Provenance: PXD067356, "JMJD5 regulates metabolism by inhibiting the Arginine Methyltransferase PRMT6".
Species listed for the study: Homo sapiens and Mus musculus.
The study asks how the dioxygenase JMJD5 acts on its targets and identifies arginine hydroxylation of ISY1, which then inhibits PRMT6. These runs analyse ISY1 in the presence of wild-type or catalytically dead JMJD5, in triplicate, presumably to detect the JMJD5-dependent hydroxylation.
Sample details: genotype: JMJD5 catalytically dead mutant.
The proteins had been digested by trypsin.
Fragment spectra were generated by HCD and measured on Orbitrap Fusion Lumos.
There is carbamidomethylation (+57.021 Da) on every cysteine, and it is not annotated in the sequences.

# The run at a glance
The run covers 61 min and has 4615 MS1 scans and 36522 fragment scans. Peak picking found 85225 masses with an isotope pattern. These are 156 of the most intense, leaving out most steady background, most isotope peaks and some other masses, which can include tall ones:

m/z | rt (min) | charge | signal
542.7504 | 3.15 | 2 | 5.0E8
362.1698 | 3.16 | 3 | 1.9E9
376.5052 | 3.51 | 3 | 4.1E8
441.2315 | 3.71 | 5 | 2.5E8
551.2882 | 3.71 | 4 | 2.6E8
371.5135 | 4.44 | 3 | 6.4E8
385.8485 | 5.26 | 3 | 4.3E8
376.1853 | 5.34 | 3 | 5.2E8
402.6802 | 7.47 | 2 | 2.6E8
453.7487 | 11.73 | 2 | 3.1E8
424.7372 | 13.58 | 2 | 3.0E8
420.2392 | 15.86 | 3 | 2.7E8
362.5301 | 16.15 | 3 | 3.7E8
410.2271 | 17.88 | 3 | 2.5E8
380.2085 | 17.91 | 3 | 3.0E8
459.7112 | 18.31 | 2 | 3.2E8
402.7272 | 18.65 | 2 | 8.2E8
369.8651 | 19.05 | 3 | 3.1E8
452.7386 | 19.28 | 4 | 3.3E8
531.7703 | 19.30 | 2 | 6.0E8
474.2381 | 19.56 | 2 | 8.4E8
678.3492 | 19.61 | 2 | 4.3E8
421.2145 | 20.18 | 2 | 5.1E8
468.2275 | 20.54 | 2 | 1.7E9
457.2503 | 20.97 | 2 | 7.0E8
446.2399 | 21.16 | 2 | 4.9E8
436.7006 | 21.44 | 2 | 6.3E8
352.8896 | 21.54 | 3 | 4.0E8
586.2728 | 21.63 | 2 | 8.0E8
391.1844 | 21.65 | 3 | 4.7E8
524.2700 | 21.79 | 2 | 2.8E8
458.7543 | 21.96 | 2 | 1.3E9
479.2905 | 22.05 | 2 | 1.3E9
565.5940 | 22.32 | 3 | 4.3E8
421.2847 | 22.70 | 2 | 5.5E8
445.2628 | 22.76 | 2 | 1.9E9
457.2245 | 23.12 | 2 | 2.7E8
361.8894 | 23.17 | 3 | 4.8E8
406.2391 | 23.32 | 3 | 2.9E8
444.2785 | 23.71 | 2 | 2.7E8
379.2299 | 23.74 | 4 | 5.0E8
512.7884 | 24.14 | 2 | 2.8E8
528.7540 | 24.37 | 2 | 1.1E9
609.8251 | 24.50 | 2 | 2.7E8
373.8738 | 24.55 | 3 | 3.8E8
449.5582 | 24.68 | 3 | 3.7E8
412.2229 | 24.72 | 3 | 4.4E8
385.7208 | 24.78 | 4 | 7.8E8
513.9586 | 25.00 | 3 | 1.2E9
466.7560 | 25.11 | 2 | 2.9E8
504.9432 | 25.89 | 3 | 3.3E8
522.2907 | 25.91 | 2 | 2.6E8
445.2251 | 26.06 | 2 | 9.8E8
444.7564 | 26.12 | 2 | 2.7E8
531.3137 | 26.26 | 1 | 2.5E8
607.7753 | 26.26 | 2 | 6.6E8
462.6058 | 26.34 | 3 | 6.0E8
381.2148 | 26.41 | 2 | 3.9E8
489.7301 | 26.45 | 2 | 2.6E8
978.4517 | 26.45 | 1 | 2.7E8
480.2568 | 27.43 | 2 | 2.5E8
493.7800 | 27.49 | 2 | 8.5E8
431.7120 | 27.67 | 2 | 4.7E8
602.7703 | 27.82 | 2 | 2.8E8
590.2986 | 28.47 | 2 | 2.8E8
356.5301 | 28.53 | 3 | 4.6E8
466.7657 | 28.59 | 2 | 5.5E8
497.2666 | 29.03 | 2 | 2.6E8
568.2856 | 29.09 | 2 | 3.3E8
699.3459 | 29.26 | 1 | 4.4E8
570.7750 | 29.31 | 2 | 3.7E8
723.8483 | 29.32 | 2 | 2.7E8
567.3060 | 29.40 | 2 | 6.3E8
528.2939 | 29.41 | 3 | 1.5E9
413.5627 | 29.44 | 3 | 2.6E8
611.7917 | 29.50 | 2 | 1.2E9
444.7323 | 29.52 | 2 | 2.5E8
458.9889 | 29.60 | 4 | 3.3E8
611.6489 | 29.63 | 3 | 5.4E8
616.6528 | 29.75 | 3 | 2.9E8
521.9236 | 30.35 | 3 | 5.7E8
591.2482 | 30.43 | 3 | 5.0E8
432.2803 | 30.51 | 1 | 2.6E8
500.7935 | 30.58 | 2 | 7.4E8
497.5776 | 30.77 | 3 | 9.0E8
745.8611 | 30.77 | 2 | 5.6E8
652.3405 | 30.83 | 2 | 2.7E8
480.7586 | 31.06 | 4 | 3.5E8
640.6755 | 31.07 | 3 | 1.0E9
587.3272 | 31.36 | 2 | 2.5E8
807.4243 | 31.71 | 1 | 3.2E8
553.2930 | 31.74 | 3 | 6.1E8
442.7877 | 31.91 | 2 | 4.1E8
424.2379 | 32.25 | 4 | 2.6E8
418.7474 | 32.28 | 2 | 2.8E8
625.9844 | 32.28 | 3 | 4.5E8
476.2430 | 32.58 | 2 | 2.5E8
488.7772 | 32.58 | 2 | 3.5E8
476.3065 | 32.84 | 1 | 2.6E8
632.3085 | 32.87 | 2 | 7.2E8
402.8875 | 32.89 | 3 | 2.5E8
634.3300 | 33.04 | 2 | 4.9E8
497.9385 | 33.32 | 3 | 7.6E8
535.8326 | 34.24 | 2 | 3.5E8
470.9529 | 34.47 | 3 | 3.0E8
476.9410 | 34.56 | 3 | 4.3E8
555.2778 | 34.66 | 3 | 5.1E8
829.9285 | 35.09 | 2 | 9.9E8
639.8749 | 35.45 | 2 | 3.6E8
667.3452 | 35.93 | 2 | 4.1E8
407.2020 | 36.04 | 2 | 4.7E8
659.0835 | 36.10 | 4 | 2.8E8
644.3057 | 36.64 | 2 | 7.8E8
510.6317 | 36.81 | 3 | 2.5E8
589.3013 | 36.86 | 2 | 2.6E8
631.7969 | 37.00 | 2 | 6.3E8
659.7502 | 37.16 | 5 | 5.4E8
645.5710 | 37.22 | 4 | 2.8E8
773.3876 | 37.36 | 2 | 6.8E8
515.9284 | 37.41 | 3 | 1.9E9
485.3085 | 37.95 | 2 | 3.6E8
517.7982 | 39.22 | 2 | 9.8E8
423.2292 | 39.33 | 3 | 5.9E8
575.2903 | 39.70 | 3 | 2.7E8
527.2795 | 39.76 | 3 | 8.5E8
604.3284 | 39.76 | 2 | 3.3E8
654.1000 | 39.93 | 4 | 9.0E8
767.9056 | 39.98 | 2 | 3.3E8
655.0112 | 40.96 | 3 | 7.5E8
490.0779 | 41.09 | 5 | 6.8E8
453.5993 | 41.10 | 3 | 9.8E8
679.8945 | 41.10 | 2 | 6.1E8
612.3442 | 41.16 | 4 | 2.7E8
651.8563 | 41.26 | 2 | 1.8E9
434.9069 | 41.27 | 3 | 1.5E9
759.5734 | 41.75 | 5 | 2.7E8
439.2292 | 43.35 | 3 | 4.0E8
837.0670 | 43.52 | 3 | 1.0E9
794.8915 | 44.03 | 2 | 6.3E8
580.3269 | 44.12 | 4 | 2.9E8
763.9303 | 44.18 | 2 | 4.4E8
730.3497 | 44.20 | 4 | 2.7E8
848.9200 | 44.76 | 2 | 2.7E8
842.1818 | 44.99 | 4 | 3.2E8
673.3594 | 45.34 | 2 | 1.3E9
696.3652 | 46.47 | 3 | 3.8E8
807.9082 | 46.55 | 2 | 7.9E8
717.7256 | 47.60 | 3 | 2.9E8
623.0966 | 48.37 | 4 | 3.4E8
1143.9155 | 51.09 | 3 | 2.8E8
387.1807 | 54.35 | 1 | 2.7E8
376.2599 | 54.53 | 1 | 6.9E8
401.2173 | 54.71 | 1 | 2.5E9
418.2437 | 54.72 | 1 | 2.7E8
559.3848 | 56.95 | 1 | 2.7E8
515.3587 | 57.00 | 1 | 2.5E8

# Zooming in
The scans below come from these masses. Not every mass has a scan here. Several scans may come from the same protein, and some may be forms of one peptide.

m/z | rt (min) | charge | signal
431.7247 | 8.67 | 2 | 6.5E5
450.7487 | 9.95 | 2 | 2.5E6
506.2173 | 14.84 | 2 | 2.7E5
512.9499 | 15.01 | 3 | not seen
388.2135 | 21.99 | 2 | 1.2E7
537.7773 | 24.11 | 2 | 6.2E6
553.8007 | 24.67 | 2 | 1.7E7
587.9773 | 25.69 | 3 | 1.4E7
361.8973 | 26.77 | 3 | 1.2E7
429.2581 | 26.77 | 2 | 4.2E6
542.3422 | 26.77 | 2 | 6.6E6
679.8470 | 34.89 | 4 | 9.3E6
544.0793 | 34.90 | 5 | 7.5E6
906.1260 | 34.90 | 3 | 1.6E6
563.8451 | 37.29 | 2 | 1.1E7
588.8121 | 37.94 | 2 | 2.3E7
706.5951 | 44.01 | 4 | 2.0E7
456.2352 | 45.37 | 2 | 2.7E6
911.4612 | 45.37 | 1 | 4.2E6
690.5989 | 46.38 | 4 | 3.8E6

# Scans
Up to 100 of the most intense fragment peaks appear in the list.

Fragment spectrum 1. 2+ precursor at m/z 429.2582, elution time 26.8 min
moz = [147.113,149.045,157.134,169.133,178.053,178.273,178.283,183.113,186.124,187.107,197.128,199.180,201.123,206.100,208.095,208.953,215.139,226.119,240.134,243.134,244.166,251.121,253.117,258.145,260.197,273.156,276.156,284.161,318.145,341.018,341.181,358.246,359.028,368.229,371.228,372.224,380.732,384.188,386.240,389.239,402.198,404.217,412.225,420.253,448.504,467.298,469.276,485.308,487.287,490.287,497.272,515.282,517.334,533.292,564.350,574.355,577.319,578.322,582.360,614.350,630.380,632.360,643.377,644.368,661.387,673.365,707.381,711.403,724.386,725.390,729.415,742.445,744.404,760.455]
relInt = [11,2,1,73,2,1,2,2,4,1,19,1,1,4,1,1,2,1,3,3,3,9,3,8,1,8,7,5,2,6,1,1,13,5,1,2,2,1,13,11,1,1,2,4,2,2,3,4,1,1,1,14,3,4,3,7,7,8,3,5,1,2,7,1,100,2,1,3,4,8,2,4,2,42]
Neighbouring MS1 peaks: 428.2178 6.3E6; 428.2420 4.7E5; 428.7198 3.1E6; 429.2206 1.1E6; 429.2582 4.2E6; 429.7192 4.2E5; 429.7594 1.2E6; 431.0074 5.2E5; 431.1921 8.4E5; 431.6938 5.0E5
Rank 1: PVSGKLEK
Match probability: 99%
Assignments: y6 661.39 | a2 169.13 | y7 760.46 | b2 197.13 | internal SGKL 386.24 | y1 147.11 | y3 389.24 | internal SGK 273.16 | y2-H2O 258.15 | y2 276.16 | y5 574.36 | y6-H2O 643.38 | b3 284.16 | y7-H2O 742.45 | parent-H2O++ 420.25 | internal GK 186.12 | b6-H2O 564.35 | b7 711.40 | y4 517.33 | b5 469.28 | b6 582.36 | internal LE 243.13 | internal VSGK 372.22 | y7++ 380.73 | internal LE-CO 215.14 | internal VS 187.11 | y3-H2O 371.23 | b4 341.18

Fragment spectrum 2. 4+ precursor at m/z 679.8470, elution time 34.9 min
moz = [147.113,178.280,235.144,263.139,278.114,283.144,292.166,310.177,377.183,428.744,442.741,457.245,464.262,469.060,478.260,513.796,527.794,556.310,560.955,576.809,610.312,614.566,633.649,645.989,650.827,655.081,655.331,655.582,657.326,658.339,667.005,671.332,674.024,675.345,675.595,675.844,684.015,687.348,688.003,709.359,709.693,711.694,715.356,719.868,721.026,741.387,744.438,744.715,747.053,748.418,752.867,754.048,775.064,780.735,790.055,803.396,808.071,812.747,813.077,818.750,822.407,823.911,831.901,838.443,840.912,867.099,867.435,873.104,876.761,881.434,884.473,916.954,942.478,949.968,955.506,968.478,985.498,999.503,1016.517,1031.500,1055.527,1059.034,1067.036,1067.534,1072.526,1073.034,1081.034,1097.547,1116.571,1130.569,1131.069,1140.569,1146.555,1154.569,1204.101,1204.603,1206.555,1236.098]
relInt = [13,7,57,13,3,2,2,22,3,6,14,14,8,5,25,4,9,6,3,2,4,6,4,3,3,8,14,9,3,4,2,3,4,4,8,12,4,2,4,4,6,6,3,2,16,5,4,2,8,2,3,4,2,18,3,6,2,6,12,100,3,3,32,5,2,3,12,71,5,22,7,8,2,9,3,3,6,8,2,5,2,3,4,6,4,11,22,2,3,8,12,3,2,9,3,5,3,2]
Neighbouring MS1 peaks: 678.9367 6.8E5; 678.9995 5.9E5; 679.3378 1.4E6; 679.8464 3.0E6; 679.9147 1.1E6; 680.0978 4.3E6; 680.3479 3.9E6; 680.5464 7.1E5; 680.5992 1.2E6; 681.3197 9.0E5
Rank 1: VYNTLRHAVGTMYRSEGPQVFYK
Match probability: 99%
Assignments: y21+++ 818.75 | y22+++ 873.10 | a2 235.14 | y14++ 831.90 | b8++ 478.26 | y15++ 881.43 | y2 310.18 | b19++ 1081.03 | y20+++ 780.74 | b19+++ 721.03 | y22++++ 13C 655.33 | b7++ 442.74 | y3 457.25 | b2 263.14 | y1 147.11 | b20++ 13C 1131.07 | parent-NH3++++ 13C 675.84 | y22++++ 13C2 655.58 | b9++ 527.79 | y19+++ 747.05 | y16++ 916.95 | y22++++ 655.08 | parent-NH3++++ 675.60 | b20++ 1130.57 | b7 884.47 | y18+++ 13C 709.69 | y4 556.31 | y13++ 803.40 | b21++ 13C 1204.60 | y7 838.44 | y18+++ 709.36 | b20+++ 754.05 | parent-H2O++++ 675.35 | b19-NH3++ 1072.53 | b17++ 968.48 | internal YN 278.11 | b8 955.51 | y12++ 752.87 | b21++ 1204.10 | b3 377.18 | b17+++ 645.99 | y17+++ 657.33 | y2-H2O 292.17 | y11++ 687.35

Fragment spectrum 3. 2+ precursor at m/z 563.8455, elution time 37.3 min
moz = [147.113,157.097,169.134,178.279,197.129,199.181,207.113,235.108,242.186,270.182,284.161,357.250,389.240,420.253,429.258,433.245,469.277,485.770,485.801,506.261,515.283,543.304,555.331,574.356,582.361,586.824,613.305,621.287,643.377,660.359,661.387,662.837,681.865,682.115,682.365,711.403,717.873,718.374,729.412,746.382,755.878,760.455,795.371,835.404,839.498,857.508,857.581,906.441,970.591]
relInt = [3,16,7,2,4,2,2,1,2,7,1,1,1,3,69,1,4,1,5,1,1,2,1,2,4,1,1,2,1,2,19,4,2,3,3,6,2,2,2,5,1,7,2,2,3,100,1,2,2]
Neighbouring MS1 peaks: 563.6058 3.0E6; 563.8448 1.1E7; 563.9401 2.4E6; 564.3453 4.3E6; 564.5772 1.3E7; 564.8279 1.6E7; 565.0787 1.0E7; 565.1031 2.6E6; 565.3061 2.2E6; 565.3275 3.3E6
Compared with scan 1, this peptide measures about 269.17 Da heavier. Shared peaks include scan 1's y1, y3, y5, y6 and y7.
Rank 1: [+43.0058]-LIPVSGKLEK
Match probability: 85%
Assignments: y8 857.51 | y8++ 429.26 | y6 661.39 | b1 157.10 | b2 270.18 | y7 760.46 | internal PV-CO 169.13 | y9++ 485.80 | internal PV 197.13 | internal PVSGK 469.28 | internal PVSGKL 582.36 | y8-H2O++ 420.25 | y1 147.11 | y8-H2O 839.50 | y9 970.59 | y5 574.36 | a2 242.19 | internal PVS 284.16 | y6-H2O 643.38 | parent-NH3++ 555.33 | y3 389.24

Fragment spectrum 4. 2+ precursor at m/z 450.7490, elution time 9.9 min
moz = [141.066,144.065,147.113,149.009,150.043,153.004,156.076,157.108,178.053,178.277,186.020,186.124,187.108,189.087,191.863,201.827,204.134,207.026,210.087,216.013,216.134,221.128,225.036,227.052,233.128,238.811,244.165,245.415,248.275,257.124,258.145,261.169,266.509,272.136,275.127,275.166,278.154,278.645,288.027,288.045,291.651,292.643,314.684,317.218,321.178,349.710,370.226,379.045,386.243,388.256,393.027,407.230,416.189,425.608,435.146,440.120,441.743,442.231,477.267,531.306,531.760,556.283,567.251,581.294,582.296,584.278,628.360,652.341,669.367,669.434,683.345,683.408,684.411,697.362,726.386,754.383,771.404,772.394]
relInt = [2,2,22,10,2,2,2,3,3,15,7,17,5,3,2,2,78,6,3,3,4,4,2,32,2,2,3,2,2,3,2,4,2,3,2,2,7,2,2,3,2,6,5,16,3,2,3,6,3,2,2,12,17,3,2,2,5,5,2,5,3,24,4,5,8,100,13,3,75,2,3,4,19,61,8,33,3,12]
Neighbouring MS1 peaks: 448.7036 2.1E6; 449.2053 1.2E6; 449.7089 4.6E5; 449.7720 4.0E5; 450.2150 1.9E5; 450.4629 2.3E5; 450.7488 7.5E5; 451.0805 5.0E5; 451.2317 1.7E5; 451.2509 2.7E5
Rank 1: RDSGPAIGK
Match probability: 99%
Assignments: b6 584.28 | y2 204.13 | a7 669.37 | b7 697.36 | b8 754.38 | a6 556.28 | y1 147.11 | y2-H2O 186.12 | b4 416.19 | y3 317.22 | a8 726.39 | b6++ 292.64 | y2-NH3 187.11 | parent-H2O++ 441.74 | parent-NH3++ 442.23 | b6-NH3 567.25 | b5++ 257.12 | b2 272.14 | y4 388.26

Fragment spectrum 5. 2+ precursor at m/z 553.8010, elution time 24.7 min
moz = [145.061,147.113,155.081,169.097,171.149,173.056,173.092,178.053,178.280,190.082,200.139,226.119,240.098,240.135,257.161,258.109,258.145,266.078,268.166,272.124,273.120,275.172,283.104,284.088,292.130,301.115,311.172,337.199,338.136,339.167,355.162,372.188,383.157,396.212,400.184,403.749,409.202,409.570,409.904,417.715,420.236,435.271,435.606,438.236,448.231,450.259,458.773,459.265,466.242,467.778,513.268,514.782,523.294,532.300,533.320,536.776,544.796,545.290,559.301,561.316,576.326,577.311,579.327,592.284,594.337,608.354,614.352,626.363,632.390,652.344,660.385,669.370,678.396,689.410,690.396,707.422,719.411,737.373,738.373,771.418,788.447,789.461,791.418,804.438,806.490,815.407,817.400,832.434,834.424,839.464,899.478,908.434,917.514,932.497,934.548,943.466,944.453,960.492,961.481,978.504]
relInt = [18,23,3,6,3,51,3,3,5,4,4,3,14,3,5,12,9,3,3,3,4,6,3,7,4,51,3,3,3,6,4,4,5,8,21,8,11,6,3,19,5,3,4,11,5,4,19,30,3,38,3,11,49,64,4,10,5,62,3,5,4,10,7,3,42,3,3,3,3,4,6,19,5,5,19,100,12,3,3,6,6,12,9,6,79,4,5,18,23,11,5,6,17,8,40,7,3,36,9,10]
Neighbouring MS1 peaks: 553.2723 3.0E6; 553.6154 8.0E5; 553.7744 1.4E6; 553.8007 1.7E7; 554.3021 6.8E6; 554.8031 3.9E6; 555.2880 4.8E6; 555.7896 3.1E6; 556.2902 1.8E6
Rank 1: [+43.0058]-EQVIRYQK
Match probability: 90%
Assignments: y5 707.42 | y6 806.49 | parent-NH3++ 545.29 | b1 173.06 | b2 301.12 | y4 594.34 | y7 934.55 | y7++ 467.78 | b7 960.49 | y7-NH3++ 459.27 | y1 147.11 | b3 400.18 | y5-NH3 690.40 | b5 669.37 | b6 832.43 | a1 145.06 | y7-NH3 917.51 | y6-NH3 789.46 | y3 438.24 | y4-NH3 577.31 | y2-NH3 258.15 | y6++ 403.75 | a7 932.50 | b2-NH3 284.09 | b7-NH3 943.47 | a6 804.44 | y2 275.17 | y2-H2O 257.16 | internal IRYQ 561.32 | b3-NH3 383.16 | internal RYQ 448.23 | parent-H2O++ 544.80 | a3 372.19 | y4-H2O 576.33 | b6-NH3 815.41 | b5-NH3 652.34 | internal YQ 292.13 | a2 273.12 | b2-H2O 283.10 | b4 513.27

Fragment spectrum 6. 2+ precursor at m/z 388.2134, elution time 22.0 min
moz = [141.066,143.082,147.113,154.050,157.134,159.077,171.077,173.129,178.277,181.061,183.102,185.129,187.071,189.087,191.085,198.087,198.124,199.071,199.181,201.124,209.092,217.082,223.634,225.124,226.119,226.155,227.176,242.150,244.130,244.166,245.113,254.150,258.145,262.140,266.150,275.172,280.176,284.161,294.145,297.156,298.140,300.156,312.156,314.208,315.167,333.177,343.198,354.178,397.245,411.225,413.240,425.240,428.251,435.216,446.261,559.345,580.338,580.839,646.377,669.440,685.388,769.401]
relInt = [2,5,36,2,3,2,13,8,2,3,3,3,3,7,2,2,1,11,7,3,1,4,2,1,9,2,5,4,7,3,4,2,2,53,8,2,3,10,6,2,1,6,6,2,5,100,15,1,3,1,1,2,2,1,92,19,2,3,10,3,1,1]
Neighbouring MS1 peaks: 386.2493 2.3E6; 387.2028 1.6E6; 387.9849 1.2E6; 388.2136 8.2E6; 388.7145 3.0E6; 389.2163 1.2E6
Rank 1: ESLIADK
Match probability: 75%
Could also be: ESILADK (confidence 25%)
Mass alone cannot separate the I and L versions.
Assignments under the best match: y3 333.18 | y4 446.26 | y2 262.14 | y1 147.11 | y5 559.35 | b2-H2O 199.07 | y6 646.38 | internal SL-CO 173.13 | a2 189.09 | internal LI-CO 199.18 | y2-H2O 244.13 | b3-H2O 312.16 | internal IAD 300.16 | internal LI 227.18 | y3-H2O 315.17 | b2 217.08 | y2-NH3 245.11 | internal IA 185.13 | internal SL 201.12 | y5++ 280.18 | internal IA-CO 157.13 | internal AD 187.07 | b4-H2O 425.24 | y4++ 223.63 | internal SLI 314.21 | y4-H2O 428.25 | internal AD-CO 159.08 | internal LIAD 413.24

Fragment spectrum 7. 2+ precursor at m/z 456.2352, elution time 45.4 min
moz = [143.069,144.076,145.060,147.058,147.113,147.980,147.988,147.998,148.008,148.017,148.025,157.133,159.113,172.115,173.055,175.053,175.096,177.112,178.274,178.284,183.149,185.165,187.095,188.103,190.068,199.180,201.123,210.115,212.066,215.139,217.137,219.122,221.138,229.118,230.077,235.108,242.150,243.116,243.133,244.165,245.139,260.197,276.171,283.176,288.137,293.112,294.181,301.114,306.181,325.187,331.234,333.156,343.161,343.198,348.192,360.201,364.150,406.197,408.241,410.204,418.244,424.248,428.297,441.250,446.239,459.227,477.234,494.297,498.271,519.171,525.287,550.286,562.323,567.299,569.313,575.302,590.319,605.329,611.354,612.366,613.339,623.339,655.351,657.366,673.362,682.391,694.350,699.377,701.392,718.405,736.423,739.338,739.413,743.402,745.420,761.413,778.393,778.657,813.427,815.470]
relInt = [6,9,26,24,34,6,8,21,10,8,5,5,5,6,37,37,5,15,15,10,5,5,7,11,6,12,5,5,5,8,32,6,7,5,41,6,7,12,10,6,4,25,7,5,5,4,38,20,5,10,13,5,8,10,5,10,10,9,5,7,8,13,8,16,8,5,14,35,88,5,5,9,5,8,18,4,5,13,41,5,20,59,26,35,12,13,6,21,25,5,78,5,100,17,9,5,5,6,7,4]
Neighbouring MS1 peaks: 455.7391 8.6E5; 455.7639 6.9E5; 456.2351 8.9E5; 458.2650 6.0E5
Rank 1: [+43.0058]-EGALGFFK
Match probability: 90%
Assignments: y7 739.41 | y4 498.27 | y5 611.35 | b2 230.08 | y2 294.18 | b1 173.06 | y1 147.11 | a1 145.06 | b3 301.11 | y3 441.25 | y6 682.39 | internal GAL 242.15 | y2-H2O 276.17 | b2-H2O 212.07 | y5++ 306.18

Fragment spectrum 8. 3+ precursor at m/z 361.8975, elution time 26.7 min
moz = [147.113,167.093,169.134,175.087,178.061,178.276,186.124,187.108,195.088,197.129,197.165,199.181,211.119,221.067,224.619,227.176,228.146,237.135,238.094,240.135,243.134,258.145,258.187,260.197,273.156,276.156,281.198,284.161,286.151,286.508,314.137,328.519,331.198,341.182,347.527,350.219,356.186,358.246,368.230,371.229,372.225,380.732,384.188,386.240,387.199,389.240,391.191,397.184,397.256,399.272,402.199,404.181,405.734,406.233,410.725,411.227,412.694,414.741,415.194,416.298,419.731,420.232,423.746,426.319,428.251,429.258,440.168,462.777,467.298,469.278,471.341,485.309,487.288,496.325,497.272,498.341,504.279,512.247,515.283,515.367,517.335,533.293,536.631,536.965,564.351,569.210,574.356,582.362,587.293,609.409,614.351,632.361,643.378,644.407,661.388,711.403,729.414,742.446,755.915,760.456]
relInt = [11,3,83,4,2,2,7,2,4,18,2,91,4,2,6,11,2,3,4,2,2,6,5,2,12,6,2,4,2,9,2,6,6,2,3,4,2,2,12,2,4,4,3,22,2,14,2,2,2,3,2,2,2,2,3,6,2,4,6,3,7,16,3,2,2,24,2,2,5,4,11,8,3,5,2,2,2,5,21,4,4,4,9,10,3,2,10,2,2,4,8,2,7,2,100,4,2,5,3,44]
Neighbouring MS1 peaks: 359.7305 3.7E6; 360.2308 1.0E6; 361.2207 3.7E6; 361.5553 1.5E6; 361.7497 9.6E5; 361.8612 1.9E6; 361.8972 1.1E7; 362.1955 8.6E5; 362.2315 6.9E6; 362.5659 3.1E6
Against scan 3, the neutral mass is about 43.01 Da lighter. Recurring here: scan 3's y1, y3, y5, y6, y7 and y8++. Moved by the same mass: scan 3's b2 to 227.18.
Rank 1: LIPVSGKLEK
Match probability: 99%
Assignments: y6 661.39 | a2 199.18 | internal PV-CO 169.13 | y7 760.46 | y8++ 429.26 | internal SGKL 386.24 | internal PV 197.13 | y3 389.24 | internal SGK 273.16 | y1 147.11 | b2 227.18 | y5 574.36 | y8+++ 286.51 | internal GK 186.12 | y6-H2O 643.38 | y2-H2O 258.15 | y6++ 331.20 | y2 276.16 | y7-H2O 742.45 | internal PVS 284.16 | y4 517.34 | internal PVSGK 469.28 | y7++ 380.73 | internal VSGK 372.23 | internal VS 187.11 | internal PVSGKL 582.36 | internal PVSG 341.18 | internal LE 243.13 | y3-H2O 371.23 | internal GKLE 428.25

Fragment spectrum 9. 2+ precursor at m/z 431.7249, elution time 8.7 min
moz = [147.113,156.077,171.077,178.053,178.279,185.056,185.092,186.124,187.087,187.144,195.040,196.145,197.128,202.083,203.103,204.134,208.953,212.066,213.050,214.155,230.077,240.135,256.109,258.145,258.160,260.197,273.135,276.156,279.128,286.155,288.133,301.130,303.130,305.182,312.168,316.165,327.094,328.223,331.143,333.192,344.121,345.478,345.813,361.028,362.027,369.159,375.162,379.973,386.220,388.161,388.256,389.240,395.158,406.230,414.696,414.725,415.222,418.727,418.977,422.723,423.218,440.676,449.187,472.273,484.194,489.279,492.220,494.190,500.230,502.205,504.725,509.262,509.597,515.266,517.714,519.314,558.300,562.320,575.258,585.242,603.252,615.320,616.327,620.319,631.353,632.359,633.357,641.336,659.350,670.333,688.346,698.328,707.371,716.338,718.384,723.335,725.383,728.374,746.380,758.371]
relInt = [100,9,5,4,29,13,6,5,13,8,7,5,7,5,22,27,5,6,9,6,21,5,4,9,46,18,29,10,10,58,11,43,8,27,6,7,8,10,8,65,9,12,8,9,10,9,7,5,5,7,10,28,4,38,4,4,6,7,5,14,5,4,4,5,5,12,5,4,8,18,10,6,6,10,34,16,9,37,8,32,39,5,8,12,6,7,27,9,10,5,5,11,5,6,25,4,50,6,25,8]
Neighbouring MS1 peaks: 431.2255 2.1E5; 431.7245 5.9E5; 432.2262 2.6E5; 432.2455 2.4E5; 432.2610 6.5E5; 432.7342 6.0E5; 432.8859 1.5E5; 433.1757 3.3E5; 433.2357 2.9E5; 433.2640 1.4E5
Rank 1: HYSNTLK
Match probability: 99%
Assignments: y1 147.11 | y6 725.38 | b2 301.13 | b5 603.25 | y5 562.32 | b5-H2O 585.24 | a2 273.14 | b4 502.21 | y2 260.20 | parent-H2O++ 422.72 | b6-H2O 698.33 | a5 575.26 | internal SNT 303.13 | b3 388.16 | b6 716.34 | a6 688.35 | y6-H2O 707.37 | b4-H2O 484.19
Probable co-eluting peptide: DNNLTTGK [z=2] - y2 204.13 | b2 230.08 | y3 305.18 | b3 344.12 | y4 406.23 | y5 519.31 | y6 633.36

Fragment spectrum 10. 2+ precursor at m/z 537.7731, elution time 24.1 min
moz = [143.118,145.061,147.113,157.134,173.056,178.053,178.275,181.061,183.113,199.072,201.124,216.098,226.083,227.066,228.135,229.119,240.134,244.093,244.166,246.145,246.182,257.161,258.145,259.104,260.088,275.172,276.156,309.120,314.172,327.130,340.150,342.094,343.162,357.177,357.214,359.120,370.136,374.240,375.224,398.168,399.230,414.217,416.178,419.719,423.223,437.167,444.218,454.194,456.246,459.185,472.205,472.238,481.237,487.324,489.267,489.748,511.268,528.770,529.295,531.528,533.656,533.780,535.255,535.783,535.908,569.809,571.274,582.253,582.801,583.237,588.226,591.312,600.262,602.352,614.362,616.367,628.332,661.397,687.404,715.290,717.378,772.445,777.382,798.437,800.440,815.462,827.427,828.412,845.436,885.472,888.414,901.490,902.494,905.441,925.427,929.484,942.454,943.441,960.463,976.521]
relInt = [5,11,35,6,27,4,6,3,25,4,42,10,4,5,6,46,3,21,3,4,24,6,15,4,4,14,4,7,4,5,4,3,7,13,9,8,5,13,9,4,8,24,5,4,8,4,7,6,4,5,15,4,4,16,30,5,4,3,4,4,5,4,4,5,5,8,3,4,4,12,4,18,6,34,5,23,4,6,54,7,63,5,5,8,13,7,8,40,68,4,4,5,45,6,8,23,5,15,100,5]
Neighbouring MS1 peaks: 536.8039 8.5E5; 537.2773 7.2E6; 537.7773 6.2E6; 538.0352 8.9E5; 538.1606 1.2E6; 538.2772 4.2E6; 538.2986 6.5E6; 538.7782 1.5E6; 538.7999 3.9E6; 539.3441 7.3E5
Rank 1: [+43.0058]-ESQAELVQK
Match probability: 90%
Assignments: y6 687.40 | y8 902.49 | y1 147.11 | b1 173.06 | y5 616.37 | y4 487.32 | y2-NH3 258.15 | y2 275.17 | y3 374.24 | a1 145.06 | y3-NH3 357.21 | y7-NH3 798.44 | y7-H2O++ 399.23 | y7 815.46 | y2-H2O 257.16 | b4 459.19 | b3-H2O 370.14 | internal SQAE 416.18 | internal AEL 314.17 | y8-NH3 885.47 | b2 260.09 | b5 588.23 | parent-H2O++ 528.77 | y4++ 244.17

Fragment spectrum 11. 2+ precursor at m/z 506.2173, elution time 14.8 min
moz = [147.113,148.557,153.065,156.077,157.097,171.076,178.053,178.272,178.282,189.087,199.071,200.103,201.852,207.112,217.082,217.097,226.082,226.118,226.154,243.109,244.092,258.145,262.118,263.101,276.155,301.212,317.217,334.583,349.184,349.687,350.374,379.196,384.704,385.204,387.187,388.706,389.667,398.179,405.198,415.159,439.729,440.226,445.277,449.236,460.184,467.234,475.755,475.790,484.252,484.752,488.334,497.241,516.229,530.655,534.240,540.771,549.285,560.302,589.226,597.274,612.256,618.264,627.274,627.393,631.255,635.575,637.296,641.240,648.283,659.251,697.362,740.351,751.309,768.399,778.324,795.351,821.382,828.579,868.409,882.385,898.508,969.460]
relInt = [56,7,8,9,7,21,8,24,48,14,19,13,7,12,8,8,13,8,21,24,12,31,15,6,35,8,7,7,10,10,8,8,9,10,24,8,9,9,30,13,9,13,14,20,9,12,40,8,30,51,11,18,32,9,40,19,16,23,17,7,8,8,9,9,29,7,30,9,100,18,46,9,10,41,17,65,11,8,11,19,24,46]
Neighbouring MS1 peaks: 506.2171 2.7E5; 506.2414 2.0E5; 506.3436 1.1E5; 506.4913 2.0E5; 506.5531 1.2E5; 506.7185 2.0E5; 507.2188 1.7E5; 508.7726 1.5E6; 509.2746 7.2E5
Rank 1: ESFNEEEK
Match probability: 99%
Assignments: y5 648.28 | y6 795.35 | y1 147.11 | y4 534.24 | y2 276.16 | y4-H2O 516.23 | y2-H2O 258.15 | y3 405.20 | y5-NH3 631.26 | y3-H2O 387.19 | y7 882.39 | b2-H2O 199.07 | y6-NH3 778.32 | b5-H2O 589.23 | a2 189.09 | y6++ 398.18 | y6-NH3++ 389.67 | b4-H2O 460.18 | b2 217.08

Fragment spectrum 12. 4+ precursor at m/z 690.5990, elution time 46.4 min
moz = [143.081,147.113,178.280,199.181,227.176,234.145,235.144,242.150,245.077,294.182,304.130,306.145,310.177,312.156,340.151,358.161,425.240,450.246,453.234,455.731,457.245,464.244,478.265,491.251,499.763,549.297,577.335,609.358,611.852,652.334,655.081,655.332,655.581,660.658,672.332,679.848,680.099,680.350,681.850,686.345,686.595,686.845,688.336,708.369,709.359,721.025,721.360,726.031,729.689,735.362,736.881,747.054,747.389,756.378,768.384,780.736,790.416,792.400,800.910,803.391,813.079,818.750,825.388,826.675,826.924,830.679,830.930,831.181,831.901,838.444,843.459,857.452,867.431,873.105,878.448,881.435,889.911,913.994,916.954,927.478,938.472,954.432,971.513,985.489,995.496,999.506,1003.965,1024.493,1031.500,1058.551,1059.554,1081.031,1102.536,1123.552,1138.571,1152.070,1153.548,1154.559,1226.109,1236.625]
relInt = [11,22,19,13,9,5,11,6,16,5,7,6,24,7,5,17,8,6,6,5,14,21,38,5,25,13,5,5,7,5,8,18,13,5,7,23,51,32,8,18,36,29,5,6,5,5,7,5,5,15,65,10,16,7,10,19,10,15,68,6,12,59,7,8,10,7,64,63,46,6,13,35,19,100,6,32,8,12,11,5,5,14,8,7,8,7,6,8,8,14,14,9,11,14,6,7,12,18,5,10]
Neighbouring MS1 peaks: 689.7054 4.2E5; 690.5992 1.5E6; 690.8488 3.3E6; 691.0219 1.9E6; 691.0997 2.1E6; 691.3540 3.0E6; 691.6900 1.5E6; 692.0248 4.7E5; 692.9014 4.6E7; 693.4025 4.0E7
Against scan 2, the neutral mass is about 43.01 Da heavier. The peaks in common include that scan's y15++, y16++, y18+++, y19+++, y20+++, y21+++, y22+++ and y22++++. Shifted by that mass, divided by the ion's charge: scan 2's b2 to 306.15, b7 to 927.48, b7++ to 464.24, b8++ to 499.76, b9++ to 549.30.
Rank 1: [+43.0058]-VYNTLRHAVGTMYRSEGPQVFYK
Match probability: 80%
Assignments: y22+++ 873.11 | y21+++ 818.75 | y14++ 831.90 | parent-NH3++++ 13C 686.60 | y15++ 881.44 | parent-NH3++++ 13C2 686.85 | b8++ 499.76 | y2 310.18 | y1 147.11 | b7++ 464.24 | y20+++ 780.74 | parent-NH3++++ 686.35 | y22++++ 13C 655.33 | y19+++ 13C 747.39 | b19+++ 735.36 | y3 457.25 | b9++ 549.30 | y22++++ 13C2 655.58 | y16++ 916.95 | b1 143.08 | b19++ 1102.54 | b20+++ 768.38 | y19+++ 747.05 | b6 790.42 | y22++++ 655.08 | y17++ 985.49 | b20++ 1152.07 | y7 838.44 | b2 306.15 | y13++ 803.39 | y18+++ 709.36 | b7-NH3++ 455.73 | b7 927.48 | b8-NH3++ 491.25

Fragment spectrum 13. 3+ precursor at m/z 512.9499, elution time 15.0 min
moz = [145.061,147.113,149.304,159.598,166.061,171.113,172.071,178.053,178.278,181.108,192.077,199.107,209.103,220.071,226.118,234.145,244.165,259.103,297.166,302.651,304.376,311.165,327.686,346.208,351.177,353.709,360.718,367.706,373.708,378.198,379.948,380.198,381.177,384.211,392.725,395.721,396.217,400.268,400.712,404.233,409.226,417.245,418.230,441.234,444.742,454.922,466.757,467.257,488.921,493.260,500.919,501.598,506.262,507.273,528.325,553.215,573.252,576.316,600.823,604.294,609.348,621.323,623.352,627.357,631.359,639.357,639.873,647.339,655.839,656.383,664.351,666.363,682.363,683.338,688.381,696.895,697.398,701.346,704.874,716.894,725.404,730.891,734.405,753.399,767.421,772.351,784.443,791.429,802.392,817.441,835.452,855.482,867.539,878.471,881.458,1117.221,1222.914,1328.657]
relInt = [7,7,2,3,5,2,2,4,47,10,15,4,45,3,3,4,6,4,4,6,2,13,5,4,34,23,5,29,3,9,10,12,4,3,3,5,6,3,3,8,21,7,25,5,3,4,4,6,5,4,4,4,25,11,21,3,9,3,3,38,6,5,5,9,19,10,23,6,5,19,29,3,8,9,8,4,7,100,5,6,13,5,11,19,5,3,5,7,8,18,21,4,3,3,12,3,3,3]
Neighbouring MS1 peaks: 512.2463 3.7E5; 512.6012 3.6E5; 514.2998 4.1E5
Rank 1: SGNPRGLAQQQRPK
Match probability: 99%
Assignments: b7-H2O 664.35 | y11++ 639.87 | y4 528.33 | y5 656.38 | b8 753.40 | y11-NH3++ 631.36 | y13++ 725.40 | b9 881.46 | parent-NH3+++ 507.27 | y5-NH3 639.36 | b7 682.36 | y12-NH3++ 688.38 | b2 145.06 | y12++ 13C 697.40 | y1 147.11 | y13-NH3++ 716.89 | b12++ 647.34 | y2 244.17 | b9++ 441.23 | y6 784.44 | y6-NH3 767.42 | y12++ 696.90 | y7 855.48 | b3 259.10 | y3 400.27 | y6-NH3++ 384.21 | y6++ 392.73
Probable co-eluting peptide: AHQRQLTPPEGSSK [z=3] - b2 209.10 | y2 234.15 | y4 378.20 | b4 493.26 | y6 604.29 | b5 621.32 | y7 701.35 | b6 734.41 | y8 802.39 | b7 835.45

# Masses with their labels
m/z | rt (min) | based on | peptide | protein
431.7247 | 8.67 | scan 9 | HYSNTLK | FAM161A
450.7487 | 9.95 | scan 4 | RDSGPAIGK | ZKSCAN1
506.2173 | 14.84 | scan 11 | ESFNEEEK | FAM161A
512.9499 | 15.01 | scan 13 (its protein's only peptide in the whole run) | SGNPRGLAQQQRPK | CCNA2 (rests on one peptide)
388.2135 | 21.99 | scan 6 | ESLIADK (I or L uncertain) | CYFIP1 (or a close relative)
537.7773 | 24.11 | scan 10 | [+43.0058]-ESQAELVQK | LZTS2
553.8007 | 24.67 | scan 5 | [+43.0058]-EQVIRYQK | LZTS2
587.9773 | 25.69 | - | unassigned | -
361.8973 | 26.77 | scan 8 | LIPVSGKLEK | LZTS2
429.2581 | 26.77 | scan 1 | PVSGKLEK | LZTS2
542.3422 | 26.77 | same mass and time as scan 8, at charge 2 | LIPVSGKLEK | LZTS2
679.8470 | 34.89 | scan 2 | VYNTLRHAVGTMYRSEGPQVFYK | SLC25A19
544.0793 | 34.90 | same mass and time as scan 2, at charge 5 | VYNTLRHAVGTMYRSEGPQVFYK | SLC25A19
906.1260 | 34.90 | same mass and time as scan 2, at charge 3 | VYNTLRHAVGTMYRSEGPQVFYK | SLC25A19
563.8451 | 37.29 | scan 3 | [+43.0058]-LIPVSGKLEK | LZTS2
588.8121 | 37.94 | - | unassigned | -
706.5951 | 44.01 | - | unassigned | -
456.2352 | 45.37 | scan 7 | [+43.0058]-EGALGFFK | SLC25A19
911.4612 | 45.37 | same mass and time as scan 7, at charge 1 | [+43.0058]-EGALGFFK | SLC25A19
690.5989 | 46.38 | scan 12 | [+43.0058]-VYNTLRHAVGTMYRSEGPQVFYK (uncertain) | SLC25A19, if the peptide is right

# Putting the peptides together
- Scans 1, 3, 5, 8 and 10: 4 peptides of Leucine zipper putative tumor suppressor 2 (LZTS2, Q9BRK4). These scans cover residues 127-136, 459-467 and 608-615 of its 669 residues.
- Scans 2 and 7: 2 peptides of Mitochondrial thiamine pyrophosphate carrier (SLC25A19, Q9HC21). These scans cover residues 154-176 and 276-283 of its 320 residues. Scan 12 may belong here too.
- Scans 9 and 11: 2 peptides of Protein FAM161A (FAM161A, Q3B820). These scans cover residues 571-577 and 612-619 of its 660 residues.